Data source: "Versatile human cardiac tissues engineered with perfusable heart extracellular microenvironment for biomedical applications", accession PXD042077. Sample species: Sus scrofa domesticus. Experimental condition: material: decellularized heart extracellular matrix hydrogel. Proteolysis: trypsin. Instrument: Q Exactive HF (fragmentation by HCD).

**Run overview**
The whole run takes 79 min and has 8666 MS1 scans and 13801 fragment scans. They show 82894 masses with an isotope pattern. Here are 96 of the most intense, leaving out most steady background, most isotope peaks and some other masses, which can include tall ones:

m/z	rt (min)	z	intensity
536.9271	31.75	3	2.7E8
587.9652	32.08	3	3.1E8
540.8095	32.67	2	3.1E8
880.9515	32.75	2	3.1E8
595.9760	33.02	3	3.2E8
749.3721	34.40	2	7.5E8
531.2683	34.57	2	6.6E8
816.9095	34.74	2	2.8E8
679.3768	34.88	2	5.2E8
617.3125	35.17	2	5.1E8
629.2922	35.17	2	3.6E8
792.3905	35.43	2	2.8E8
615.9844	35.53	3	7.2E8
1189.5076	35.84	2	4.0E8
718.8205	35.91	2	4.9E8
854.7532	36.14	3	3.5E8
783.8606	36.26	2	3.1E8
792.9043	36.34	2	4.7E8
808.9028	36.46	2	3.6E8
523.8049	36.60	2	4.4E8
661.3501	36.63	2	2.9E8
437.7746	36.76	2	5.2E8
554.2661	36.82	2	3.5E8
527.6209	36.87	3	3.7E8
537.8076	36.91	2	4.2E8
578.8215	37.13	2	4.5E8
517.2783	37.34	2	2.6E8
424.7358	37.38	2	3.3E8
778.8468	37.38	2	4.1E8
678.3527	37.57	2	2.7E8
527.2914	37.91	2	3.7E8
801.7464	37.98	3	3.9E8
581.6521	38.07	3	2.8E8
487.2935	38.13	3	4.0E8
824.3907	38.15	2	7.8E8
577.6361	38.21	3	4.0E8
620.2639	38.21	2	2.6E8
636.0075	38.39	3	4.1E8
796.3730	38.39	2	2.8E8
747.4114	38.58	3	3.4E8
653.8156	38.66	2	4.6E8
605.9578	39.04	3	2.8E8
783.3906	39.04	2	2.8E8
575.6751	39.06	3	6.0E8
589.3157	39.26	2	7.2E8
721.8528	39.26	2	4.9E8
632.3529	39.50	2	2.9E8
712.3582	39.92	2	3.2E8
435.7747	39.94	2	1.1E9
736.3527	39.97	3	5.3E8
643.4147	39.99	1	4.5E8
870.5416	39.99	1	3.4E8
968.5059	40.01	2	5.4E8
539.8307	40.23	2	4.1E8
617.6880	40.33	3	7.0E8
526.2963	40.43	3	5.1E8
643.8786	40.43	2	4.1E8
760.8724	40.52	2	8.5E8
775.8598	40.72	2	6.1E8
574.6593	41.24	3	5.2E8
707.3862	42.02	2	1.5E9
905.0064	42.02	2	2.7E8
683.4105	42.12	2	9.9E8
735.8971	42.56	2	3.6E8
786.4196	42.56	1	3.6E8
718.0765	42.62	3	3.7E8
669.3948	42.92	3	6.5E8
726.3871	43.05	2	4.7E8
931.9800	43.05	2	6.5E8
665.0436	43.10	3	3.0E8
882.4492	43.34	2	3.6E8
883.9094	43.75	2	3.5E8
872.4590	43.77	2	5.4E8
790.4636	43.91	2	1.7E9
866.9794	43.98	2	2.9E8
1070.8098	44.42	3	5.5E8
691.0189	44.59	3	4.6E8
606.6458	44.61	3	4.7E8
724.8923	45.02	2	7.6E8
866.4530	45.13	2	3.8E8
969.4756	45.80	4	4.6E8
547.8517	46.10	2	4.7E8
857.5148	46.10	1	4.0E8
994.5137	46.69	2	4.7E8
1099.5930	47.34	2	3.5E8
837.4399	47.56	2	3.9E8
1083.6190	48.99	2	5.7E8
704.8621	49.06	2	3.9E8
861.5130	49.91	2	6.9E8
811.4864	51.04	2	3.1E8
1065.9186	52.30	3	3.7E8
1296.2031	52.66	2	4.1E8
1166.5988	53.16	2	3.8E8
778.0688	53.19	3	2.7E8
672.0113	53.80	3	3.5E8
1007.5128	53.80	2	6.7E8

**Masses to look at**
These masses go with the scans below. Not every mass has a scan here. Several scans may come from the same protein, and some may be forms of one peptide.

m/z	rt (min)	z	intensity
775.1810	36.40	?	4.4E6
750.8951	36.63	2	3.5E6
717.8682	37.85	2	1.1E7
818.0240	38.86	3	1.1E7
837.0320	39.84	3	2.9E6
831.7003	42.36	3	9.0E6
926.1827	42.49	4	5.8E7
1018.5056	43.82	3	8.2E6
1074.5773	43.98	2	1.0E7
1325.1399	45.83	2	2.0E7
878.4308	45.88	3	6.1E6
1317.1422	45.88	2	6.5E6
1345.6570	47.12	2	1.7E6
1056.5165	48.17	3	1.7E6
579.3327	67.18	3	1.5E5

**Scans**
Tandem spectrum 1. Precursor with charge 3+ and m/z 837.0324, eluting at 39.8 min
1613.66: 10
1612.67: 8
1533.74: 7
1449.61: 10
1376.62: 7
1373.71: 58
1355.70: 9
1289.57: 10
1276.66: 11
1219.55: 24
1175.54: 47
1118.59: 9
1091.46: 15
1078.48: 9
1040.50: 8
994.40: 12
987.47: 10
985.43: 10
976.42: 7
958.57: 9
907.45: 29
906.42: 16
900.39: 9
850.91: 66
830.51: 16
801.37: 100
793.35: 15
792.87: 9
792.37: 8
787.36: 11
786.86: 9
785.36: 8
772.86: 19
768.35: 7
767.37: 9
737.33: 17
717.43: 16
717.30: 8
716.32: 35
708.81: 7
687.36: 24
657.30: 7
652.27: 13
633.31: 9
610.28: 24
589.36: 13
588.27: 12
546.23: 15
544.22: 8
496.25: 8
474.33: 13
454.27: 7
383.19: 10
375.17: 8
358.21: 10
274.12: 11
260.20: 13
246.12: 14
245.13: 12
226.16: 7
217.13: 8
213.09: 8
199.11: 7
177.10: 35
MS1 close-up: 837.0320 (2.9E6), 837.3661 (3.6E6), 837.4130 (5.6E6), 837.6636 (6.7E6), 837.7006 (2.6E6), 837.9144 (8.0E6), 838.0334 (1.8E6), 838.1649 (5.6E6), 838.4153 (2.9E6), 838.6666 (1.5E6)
Interpretation: [+57.0215]-FSTM[+15.9949]PFLYC[+57.0215]NPGDIC[+57.0215]HYASR, probability 65% / [+57.0215]-FSTMP[+15.9949]FLYC[+57.0215]NPGDIC[+57.0215]HYASR, probability 5%
Annotation for the first candidate: 177.10 a1; 906.42 y7; 793.35 y6; 245.13 y2-NH3; 588.27 y10 2+; 274.12 b2-H2O; 358.21 PFL internal; 1449.61 y12; 1289.57 y11; 383.19 PGDI internal; 1613.66 y13 13C; 985.43 y16 2+; 1078.48 y9; 633.31 y5; 375.17 b3-H2O; 1612.67 y13; 496.25 y4; 976.42 y16-H2O 2+

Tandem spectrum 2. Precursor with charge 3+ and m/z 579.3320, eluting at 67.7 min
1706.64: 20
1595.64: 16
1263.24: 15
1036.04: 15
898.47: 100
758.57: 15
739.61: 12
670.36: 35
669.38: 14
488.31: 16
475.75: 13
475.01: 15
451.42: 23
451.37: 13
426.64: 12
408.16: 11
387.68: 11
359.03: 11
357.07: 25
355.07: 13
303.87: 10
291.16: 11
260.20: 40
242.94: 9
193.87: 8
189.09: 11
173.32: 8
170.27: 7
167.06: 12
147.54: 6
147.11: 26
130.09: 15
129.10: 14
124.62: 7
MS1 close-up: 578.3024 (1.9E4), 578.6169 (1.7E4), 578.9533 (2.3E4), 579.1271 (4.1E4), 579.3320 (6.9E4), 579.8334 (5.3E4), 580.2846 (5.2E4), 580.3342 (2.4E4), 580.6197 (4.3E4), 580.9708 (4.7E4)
Interpretation: none found

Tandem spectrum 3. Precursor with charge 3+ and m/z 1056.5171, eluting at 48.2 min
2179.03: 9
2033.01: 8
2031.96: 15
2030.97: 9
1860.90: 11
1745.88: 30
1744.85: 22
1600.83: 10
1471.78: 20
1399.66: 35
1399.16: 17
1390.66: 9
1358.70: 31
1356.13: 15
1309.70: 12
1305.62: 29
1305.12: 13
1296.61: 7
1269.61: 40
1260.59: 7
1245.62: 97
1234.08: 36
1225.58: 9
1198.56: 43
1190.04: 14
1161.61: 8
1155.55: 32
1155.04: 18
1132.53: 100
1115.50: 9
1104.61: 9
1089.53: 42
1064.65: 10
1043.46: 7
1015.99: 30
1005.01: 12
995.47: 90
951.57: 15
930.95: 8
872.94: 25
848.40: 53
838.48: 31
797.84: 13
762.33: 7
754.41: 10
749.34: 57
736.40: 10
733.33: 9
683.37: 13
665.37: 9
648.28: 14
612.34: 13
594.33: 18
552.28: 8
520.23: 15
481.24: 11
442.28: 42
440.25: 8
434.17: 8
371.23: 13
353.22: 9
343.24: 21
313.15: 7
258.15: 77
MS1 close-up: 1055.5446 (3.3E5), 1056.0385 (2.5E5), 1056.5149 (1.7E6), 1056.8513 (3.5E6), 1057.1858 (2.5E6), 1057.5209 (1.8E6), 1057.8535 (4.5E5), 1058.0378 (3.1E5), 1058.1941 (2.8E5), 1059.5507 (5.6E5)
Interpretation: SLGLSTAAASMFGNDGSELILHFVTQC[+57.0215]NAR, probability 99%
Annotation: 1132.53 y9; 1245.62 y10; 995.47 y8; 258.15 b3; 749.34 y6; 848.40 y7; 1198.56 y21 2+; 1089.53 y19 2+; 1269.61 y23 2+; 1234.08 y22 2+; 1399.66 y26 2+ 13C; 1155.55 y20 2+ 13C; 1358.70 y11; 1015.99 y18 2+; 1305.62 y24 2+ 13C; 872.94 y15 2+; 343.24 a4; 1471.78 y12; 1155.04 y20 2+; 1399.16 y26 2+; 2031.96 y18 13C; 520.23 y4; 648.28 y5; 1190.04 y21-NH3 2+; 371.23 b4; 683.37 b8-H2O; 1305.12 y24 2+; 612.34 b7-H2O; 1600.83 y13; 754.41 b9-H2O; 736.40 y12 2+; 1115.50 y9-NH3; 353.22 b4-H2O; 2030.97 y18; 1225.58 y22-NH3 2+; 1390.66 y26-NH3 2+; 434.17 FGND internal; 440.25 b5-H2O; 1296.61 y24-NH3 2+; 1260.59 y23-H2O 2+

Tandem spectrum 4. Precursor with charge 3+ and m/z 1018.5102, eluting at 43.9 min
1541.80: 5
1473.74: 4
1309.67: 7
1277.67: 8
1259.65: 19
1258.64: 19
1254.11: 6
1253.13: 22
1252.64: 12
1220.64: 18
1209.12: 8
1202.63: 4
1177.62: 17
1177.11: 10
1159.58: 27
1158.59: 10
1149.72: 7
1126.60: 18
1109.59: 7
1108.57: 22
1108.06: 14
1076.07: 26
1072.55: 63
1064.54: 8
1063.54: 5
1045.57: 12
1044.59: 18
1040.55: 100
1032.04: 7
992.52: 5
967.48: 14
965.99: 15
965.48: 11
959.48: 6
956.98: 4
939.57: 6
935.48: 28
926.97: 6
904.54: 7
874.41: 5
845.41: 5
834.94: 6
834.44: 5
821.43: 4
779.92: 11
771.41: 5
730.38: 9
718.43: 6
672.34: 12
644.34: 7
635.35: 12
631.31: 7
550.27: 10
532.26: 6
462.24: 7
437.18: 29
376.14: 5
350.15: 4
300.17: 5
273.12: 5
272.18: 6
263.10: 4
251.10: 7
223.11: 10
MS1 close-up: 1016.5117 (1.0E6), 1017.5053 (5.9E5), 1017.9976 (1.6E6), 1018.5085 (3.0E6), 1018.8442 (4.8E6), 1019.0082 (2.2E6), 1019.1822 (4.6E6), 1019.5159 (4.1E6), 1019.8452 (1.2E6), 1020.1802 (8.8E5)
Interpretation: SYWLSTTAPLPM[+15.9949]MPVAEEEIRPYISR, probability 50% / SYWLSTTAPLPMM[+15.9949]PVAEEEIRPYISR, probability 40%
Annotation for the first candidate: 1040.55 y18-CH4SO 2+; 1072.55 y18 2+; 437.18 b3; 935.48 y16-CH4SO 2+; 1076.07 y19-CH4SO 2+; 1253.13 y22 2+ 13C; 1108.57 y19 2+ 13C; 1126.60 y20-CH4SO 2+; 1177.62 y21-CH4SO 2+ 13C; 967.48 y16 2+; 1108.06 y19 2+; 1252.64 y22 2+; 635.35 y5; 779.92 y13 2+; 1177.11 y21-CH4SO 2+; 223.11 a2; 550.27 b4; 1158.59 y20 2+; 1209.12 y21 2+; 904.54 y7; 251.10 b2; 532.26 b4-H2O; 1541.80 y13-NH3; 376.14 PM[+15.9949]M internal; 771.41 y13-NH3 2+; 1063.54 y18-H2O 2+

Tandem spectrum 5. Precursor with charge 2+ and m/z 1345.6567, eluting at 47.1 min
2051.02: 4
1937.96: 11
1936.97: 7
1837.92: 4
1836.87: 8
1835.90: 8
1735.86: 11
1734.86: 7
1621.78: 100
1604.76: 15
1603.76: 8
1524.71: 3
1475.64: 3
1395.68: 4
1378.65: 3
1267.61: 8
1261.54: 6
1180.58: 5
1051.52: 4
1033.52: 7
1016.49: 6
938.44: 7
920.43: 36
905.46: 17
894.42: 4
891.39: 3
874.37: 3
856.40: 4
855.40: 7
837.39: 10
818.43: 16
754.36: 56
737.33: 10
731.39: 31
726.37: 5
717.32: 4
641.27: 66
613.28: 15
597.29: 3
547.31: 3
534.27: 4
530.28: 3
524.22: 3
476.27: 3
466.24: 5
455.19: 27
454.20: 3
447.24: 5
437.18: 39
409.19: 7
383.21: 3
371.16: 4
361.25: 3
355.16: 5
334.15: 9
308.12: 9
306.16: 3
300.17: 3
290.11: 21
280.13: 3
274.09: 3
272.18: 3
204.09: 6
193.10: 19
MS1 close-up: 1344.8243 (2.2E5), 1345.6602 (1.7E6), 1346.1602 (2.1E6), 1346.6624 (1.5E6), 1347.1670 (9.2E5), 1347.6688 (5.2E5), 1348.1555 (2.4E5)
Interpretation: [+57.0215]-YSFWLTTIPEQSFQSSPSADTLK, probability 75%
Annotation: 1621.78 y15; 641.27 b4; 754.36 b5; 437.18 b3-H2O; 731.39 y7; 455.19 b3; 290.11 b2-H2O; 193.10 a1; 905.46 y9; 818.43 y8; 1604.76 y15-NH3; 613.28 a4; 1735.86 y16 13C; 1937.96 y18 13C; 837.39 b6-H2O; 308.12 b2; 334.15 FW internal; 1267.61 y12; 1835.90 y17; 1603.76 y15-H2O; 1734.86 y16; 1936.97 y18; 938.44 b7-H2O; 1033.52 y10; 855.40 b6; 1016.49 y10-NH3; 1180.58 y11; 447.24 FWL internal; 355.16 PEQ internal; 534.27 SFWL internal; 371.16 PSAD internal; 1395.68 y13; 1051.52 b8-H2O; 717.32 PEQSFQ internal; 300.17 WL internal; 272.18 WL-CO internal; 1378.65 y13-NH3; 530.28 y5-NH3; 1524.71 y14; 476.27 y4; 547.31 y5; 361.25 y3; 280.13 a2; 306.16 FW-CO internal

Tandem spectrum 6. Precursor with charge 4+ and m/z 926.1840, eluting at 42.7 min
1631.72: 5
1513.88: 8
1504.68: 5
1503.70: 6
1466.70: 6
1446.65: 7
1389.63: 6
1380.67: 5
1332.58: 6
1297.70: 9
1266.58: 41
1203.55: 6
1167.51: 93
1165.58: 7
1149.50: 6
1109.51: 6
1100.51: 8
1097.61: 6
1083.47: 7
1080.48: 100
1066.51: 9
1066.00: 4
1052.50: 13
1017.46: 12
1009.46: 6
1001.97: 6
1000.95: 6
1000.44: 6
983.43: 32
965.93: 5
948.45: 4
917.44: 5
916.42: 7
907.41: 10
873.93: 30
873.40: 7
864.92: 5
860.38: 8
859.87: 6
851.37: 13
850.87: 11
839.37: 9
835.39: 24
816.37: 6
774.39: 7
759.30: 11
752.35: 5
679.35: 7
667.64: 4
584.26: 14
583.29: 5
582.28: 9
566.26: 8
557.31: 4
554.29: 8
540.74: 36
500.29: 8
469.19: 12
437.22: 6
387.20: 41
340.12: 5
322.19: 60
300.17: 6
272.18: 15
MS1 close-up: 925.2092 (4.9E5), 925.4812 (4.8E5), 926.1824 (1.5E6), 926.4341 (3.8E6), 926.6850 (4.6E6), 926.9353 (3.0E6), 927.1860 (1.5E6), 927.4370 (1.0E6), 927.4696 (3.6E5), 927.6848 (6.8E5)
Interpretation: SLWIGYSFLMH[+57.0215]TAAGDEGGGQSLVSPGSC[+57.0215]LEDFR, probability 30% / SLWIGYSFLM[+57.0215]HTAAGDEGGGQSLVSPGSC[+57.0215]LEDFR, probability 5%
Annotation for the first candidate: 1080.48 y9; 1167.51 y10; 322.19 y2; 1266.58 y11; 387.20 b3; 540.74 y9 2+; 983.43 y8; 272.18 LW-CO internal; 584.26 y10 2+; 839.37 y6; 566.26 y4; 500.29 b4; 679.35 y5; 1109.51 b21-H2O 2+; 437.22 y3; 300.17 LW internal; 1149.50 y10-H2O; 1466.70 y13; 557.31 b5

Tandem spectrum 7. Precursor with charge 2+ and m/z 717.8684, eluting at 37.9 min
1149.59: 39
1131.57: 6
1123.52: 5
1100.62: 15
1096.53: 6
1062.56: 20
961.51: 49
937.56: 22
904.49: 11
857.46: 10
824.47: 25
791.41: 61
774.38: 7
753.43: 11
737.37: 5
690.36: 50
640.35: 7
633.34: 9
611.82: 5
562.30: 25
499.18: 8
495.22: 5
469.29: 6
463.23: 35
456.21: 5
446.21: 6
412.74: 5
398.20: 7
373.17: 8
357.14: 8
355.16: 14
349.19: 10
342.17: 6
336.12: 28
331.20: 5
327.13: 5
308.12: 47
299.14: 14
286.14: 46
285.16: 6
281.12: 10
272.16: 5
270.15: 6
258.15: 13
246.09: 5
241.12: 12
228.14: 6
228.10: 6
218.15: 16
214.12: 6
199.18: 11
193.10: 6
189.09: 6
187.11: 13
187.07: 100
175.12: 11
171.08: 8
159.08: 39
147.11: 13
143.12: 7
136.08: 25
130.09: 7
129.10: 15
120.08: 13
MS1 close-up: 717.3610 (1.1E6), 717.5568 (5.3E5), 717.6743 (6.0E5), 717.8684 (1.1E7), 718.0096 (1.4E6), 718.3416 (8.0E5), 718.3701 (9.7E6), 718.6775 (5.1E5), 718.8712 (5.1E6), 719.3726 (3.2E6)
Interpretation: DAVSTGLTGAVNMAK, probability 99%
Annotation: 187.07 b2; 791.41 y8; 690.36 y7; 961.51 y10; 286.14 b3; 159.08 a2; 1149.59 y12; 463.23 y4; 562.30 y5; 1062.56 y11; 218.15 y2; 129.10 y1-H2O; 355.16 b4-H2O; 187.11 VS internal; 258.15 a3; 147.11 y1; 904.49 y9; 349.19 y3; 633.34 y6; 171.08 ST-H2O internal; 373.17 b4; 130.09 y1-NH3; 774.38 y8-NH3; 228.14 GAV internal; 189.09 ST internal; 446.21 y4-NH3; 214.12 VN internal; 285.16 AVN internal; 272.16 TGL internal; 456.21 b5-H2O; 246.09 NM internal

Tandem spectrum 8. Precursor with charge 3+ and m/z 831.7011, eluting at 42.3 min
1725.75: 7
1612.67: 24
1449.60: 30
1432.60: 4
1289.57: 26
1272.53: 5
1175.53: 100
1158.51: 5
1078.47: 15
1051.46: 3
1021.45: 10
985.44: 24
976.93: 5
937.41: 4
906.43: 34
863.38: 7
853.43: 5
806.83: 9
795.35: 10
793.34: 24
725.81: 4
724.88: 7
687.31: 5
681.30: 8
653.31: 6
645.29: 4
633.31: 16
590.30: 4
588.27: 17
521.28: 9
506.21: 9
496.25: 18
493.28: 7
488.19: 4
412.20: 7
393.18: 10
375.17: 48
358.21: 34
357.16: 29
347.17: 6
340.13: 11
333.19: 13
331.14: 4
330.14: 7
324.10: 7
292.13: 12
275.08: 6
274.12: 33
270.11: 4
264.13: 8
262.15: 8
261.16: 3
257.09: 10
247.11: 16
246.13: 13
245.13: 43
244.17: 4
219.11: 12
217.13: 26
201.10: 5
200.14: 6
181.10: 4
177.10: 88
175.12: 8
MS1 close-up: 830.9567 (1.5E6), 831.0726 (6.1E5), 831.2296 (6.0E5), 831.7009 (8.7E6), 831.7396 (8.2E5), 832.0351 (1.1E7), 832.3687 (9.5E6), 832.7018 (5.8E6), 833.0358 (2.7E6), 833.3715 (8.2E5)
Interpretation: [+57.0215]-FSTMPFLYC[+57.0215]NPGDIC[+57.0215]HYASR, probability 70%
Annotation: 1175.53 y10; 177.10 a1; 375.17 b3-H2O; 245.13 PF internal; 906.43 y7; 358.21 PFL internal; 274.12 b2-H2O; 1449.60 y12; 1289.57 y11; 217.13 PF-CO internal; 985.44 y16 2+; 793.34 y6; 1612.67 y13; 496.25 y4; 588.27 y10 2+; 633.31 y5; 1078.47 y9; 333.19 y3; 292.13 b2; 795.35 PFLYC[+57.0215]N internal; 393.18 b3; 1021.45 y8; 806.83 y13 2+; 506.21 b4-H2O; 521.28 PFLY internal; 175.12 y1; 264.13 a2; 262.15 y2; 681.30 PFLYC[+57.0215] internal; 1725.75 y14; 324.10 YC[+57.0215] internal; 863.38 y14 2+; 275.08 C[+57.0215]N internal; 1158.51 y10-NH3; 976.93 y16-NH3 2+; 1272.53 y11-NH3; 270.11 PGD internal; 645.29 y11 2+; 261.16 FL internal

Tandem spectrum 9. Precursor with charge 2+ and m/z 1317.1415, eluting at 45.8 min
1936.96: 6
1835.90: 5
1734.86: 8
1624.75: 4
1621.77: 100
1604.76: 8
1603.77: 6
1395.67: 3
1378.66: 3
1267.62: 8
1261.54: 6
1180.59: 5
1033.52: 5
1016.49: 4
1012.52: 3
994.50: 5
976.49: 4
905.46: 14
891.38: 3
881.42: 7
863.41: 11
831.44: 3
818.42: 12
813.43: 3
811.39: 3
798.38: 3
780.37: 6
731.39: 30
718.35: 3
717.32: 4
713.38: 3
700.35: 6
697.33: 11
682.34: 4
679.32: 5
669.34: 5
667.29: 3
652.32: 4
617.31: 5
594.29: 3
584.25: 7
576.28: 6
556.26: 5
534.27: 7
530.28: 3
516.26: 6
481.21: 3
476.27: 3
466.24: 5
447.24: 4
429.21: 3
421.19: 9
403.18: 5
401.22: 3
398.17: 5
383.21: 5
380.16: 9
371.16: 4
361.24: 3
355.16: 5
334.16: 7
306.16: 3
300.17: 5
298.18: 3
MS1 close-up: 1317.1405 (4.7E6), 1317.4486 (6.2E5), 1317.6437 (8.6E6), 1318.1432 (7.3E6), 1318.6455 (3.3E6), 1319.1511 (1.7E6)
Interpretation: YSFWLTTIPEQSFQSSPSADTLK, probability 99%
Annotation: 1621.77 y15; 731.39 y7; 905.46 y9; 818.42 y8; 697.33 b5; 380.16 b3-H2O; 421.19 SFW internal; 1604.76 y15-NH3; 1267.62 y12; 1734.86 y16; 534.27 SFWL internal; 584.25 b4; 334.16 FW internal; 881.42 b7-H2O; 780.37 b6-H2O; 1936.96 y18; 1603.77 y15-H2O; 556.26 a4; 1180.59 y11; 1835.90 y17; 994.50 b8-H2O; 355.16 PEQ internal; 617.31 y6-NH3; 679.32 b5-H2O; 669.34 a5; 403.18 SFW-H2O internal; 1033.52 y10; 398.17 b3; 300.17 WL internal; 383.21 WLT-H2O internal; 1016.49 y10-NH3; 717.32 PEQSFQ internal; 447.24 FWL internal; 371.16 PSAD internal; 1395.67 y13; 1378.66 y13-NH3; 361.24 y3; 713.38 y7-H2O; 401.22 WLT internal; 306.16 FW-CO internal; 1012.52 b8; 811.39 y15 2+; 476.27 y4; 798.38 b6

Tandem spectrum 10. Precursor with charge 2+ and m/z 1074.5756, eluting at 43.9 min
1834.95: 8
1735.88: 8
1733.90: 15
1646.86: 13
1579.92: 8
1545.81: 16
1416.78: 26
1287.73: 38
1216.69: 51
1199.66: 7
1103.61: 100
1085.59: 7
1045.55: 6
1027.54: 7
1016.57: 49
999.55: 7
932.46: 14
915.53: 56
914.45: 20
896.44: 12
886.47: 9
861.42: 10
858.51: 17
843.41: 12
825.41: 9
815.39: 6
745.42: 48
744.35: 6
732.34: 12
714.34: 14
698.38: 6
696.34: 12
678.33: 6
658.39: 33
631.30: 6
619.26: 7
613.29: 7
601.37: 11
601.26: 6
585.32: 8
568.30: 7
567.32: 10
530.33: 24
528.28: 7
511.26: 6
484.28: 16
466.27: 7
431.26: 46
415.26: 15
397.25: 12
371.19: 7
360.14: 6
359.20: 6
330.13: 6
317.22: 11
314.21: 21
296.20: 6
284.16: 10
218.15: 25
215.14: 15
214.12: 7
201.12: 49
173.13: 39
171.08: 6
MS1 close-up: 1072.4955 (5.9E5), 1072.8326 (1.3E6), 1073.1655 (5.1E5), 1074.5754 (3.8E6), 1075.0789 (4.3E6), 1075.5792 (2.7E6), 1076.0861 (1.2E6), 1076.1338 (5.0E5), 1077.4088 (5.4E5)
Interpretation: TVLTSTEEALSTGLSGAVNVAK, probability 99%
Annotation: 1103.61 y12; 915.53 y10; 1216.69 y13; 201.12 b2; 1016.57 y11; 745.42 y8; 431.26 y4; 173.13 a2; 1287.73 y14; 658.39 y7; 1416.78 y15; 218.15 y2; 530.33 y5; 314.21 b3; 914.45 b9-H2O; 858.51 y9; 1545.81 y16; 484.28 b5-H2O; 415.26 b4; 215.14 LT internal; 1733.90 y18; 932.46 b9; 1646.86 y17; 843.41 b8-H2O; 397.25 b4-H2O; 317.22 y3; 601.37 y6; 861.42 b8; 1834.95 y19; 585.32 b6-H2O; 1085.59 y12-H2O; 999.55 y11-NH3; 214.12 VN internal; 1199.66 y13-NH3; 1027.54 b10-H2O; 330.13 EEA internal; 1045.55 b10; 296.20 b3-H2O; 360.14 TEE internal

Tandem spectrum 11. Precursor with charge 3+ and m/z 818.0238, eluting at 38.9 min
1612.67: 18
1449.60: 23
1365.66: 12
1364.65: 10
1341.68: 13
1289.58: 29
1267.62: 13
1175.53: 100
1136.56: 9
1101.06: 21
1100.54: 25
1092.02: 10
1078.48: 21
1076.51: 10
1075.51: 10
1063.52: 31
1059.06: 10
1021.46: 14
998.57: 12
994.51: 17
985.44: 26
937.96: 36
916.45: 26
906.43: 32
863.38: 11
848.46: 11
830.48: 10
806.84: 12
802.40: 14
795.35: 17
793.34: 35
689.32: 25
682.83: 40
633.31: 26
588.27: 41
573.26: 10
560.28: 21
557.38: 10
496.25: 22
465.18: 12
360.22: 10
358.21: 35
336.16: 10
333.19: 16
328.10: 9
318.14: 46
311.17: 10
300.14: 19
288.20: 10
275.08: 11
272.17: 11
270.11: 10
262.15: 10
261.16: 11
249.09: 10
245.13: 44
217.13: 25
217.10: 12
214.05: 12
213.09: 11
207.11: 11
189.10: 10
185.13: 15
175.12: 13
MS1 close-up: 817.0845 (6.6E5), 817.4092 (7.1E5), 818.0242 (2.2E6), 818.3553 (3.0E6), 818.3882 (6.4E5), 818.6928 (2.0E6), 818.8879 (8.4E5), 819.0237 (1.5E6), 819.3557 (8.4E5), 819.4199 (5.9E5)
Interpretation: FSTM[+15.9949]PFLYC[+57.0215]NPGDIC[+57.0215]HYASR, probability 99%
Annotation: 1175.53 y10; 318.14 b3-H2O; 245.13 y2-NH3; 588.27 y10 2+; 793.34 y6; 358.21 PFL internal; 906.43 y7; 1289.58 y11; 633.31 y5; 985.44 y16 2+; 1449.60 y12; 496.25 y4; 1078.48 y9; 1612.67 y13; 795.35 PFLYC[+57.0215]N internal; 333.19 y3; 1021.46 y8; 175.12 y1; 217.10 b2-H2O; 806.84 y13 2+; 465.18 b4-H2O; 207.11 a2; 275.08 C[+57.0215]N internal; 863.38 y14 2+; 261.16 FL internal; 336.16 b3; 270.11 PGD internal; 249.09 TM[+15.9949] internal; 262.15 y2

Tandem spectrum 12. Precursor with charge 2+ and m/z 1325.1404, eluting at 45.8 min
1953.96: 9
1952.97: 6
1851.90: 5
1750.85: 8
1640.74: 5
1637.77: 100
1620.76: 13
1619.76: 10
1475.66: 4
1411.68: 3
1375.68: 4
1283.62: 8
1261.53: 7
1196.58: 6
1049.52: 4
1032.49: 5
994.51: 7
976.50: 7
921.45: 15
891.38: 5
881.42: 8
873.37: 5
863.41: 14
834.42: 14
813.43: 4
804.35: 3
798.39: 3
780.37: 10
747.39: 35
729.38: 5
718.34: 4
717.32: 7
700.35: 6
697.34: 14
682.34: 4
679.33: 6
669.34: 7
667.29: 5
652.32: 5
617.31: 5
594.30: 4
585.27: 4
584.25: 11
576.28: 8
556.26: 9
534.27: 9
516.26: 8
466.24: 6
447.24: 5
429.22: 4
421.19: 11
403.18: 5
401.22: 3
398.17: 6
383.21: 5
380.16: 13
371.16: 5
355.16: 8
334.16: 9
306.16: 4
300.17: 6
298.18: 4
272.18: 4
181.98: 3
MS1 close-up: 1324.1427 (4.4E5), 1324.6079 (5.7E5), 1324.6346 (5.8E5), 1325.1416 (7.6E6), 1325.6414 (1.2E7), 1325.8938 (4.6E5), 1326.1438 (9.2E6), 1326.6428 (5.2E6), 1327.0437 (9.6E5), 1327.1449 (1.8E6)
Compared with scan 9, this peptide measures about 16.00 Da heavier. Recurring here: that scan's b3, b4, b5 and b6. Moved by the same mass: scan 9's y7 to 747.39, y8 to 834.42, y9 to 921.45, y10 to 1049.52, y11 to 1196.58.
Interpretation: YSFWLTTIPEQSFQSSP[+15.9949]SADTLK, probability 70%
Annotation: 1637.77 y15; 747.39 y7; 921.45 y9; 697.34 b5; 834.42 y8; 380.16 b3-H2O; 1620.76 y15-NH3; 421.19 SFW internal; 584.25 b4; 780.37 b6-H2O; 1619.76 y15-H2O; 334.16 FW internal; 534.27 SFWL internal; 556.26 a4; 1283.62 y12; 1750.85 y16; 881.42 b7-H2O; 355.16 PEQ internal; 994.51 b8-H2O; 669.34 a5; 717.32 PEQSFQ internal; 679.33 b5-H2O; 300.17 WL internal; 398.17 b3; 1196.58 y11; 1851.90 y17; 383.21 WLT-H2O internal; 729.38 y7-H2O; 1032.49 y10-NH3; 403.18 SFW-H2O internal; 1049.52 y10; 306.16 FW-CO internal; 272.18 WL-CO internal; 798.39 b6; 1411.68 y13; 401.22 WLT internal

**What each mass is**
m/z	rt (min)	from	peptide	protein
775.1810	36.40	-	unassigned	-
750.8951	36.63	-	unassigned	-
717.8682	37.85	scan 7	DAVSTGLTGAVNMAK	Perilipin-4 (A0A8D1HU09)
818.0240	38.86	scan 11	FSTM[+15.9949]PFLYC[+57.0215]NPGDIC[+57.0215]HYASR	COL4A2
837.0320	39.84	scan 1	[+57.0215]-FSTM[+15.9949]PFLYC[+57.0215]NPGDIC[+57.0215]HYASR (uncertain)	COL4A2, if the peptide is right
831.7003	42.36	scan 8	[+57.0215]-FSTMPFLYC[+57.0215]NPGDIC[+57.0215]HYASR (uncertain)	COL4A2, if the peptide is right
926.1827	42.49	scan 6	SLWIGYSFLMH[+57.0215]TAAGDEGGGQSLVSPGSC[+57.0215]LEDFR (only a guess)	COL4A2, if the peptide is right
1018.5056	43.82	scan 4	SYWLSTTAPLPM[+15.9949]MPVAEEEIRPYISR (site uncertain)	COL4A2
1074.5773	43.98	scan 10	TVLTSTEEALSTGLSGAVNVAK	Perilipin-4 (A0A8D1HU09)
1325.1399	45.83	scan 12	YSFWLTTIPEQSFQSSP[+15.9949]SADTLK (uncertain)	COL4A2, if the peptide is right
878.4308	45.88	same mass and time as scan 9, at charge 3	YSFWLTTIPEQSFQSSPSADTLK	COL4A2
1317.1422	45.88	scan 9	YSFWLTTIPEQSFQSSPSADTLK	COL4A2
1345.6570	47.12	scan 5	[+57.0215]-YSFWLTTIPEQSFQSSPSADTLK (uncertain)	COL4A2, if the peptide is right
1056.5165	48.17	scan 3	SLGLSTAAASMFGNDGSELILHFVTQC[+57.0215]NAR	Ubiquinone biosynthesis protein (A0A8D1WYD6)
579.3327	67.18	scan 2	unassigned	-

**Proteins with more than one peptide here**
- Scans 4, 9 and 11: 3 peptides of Collagen type IV alpha 2 chain (COL4A2, A0A8D1VPA3). These scans cover residues 1694-1713, 1717-1742 and 1825-1847 of its 1865 residues. Scans 1, 5, 6, 8 and 12 may belong here too.
- Scans 7 and 10: 2 peptides of Perilipin-4 (A0A8D1HU09). These scans cover residues 698-712 and 1516-1537 of its 1899 residues.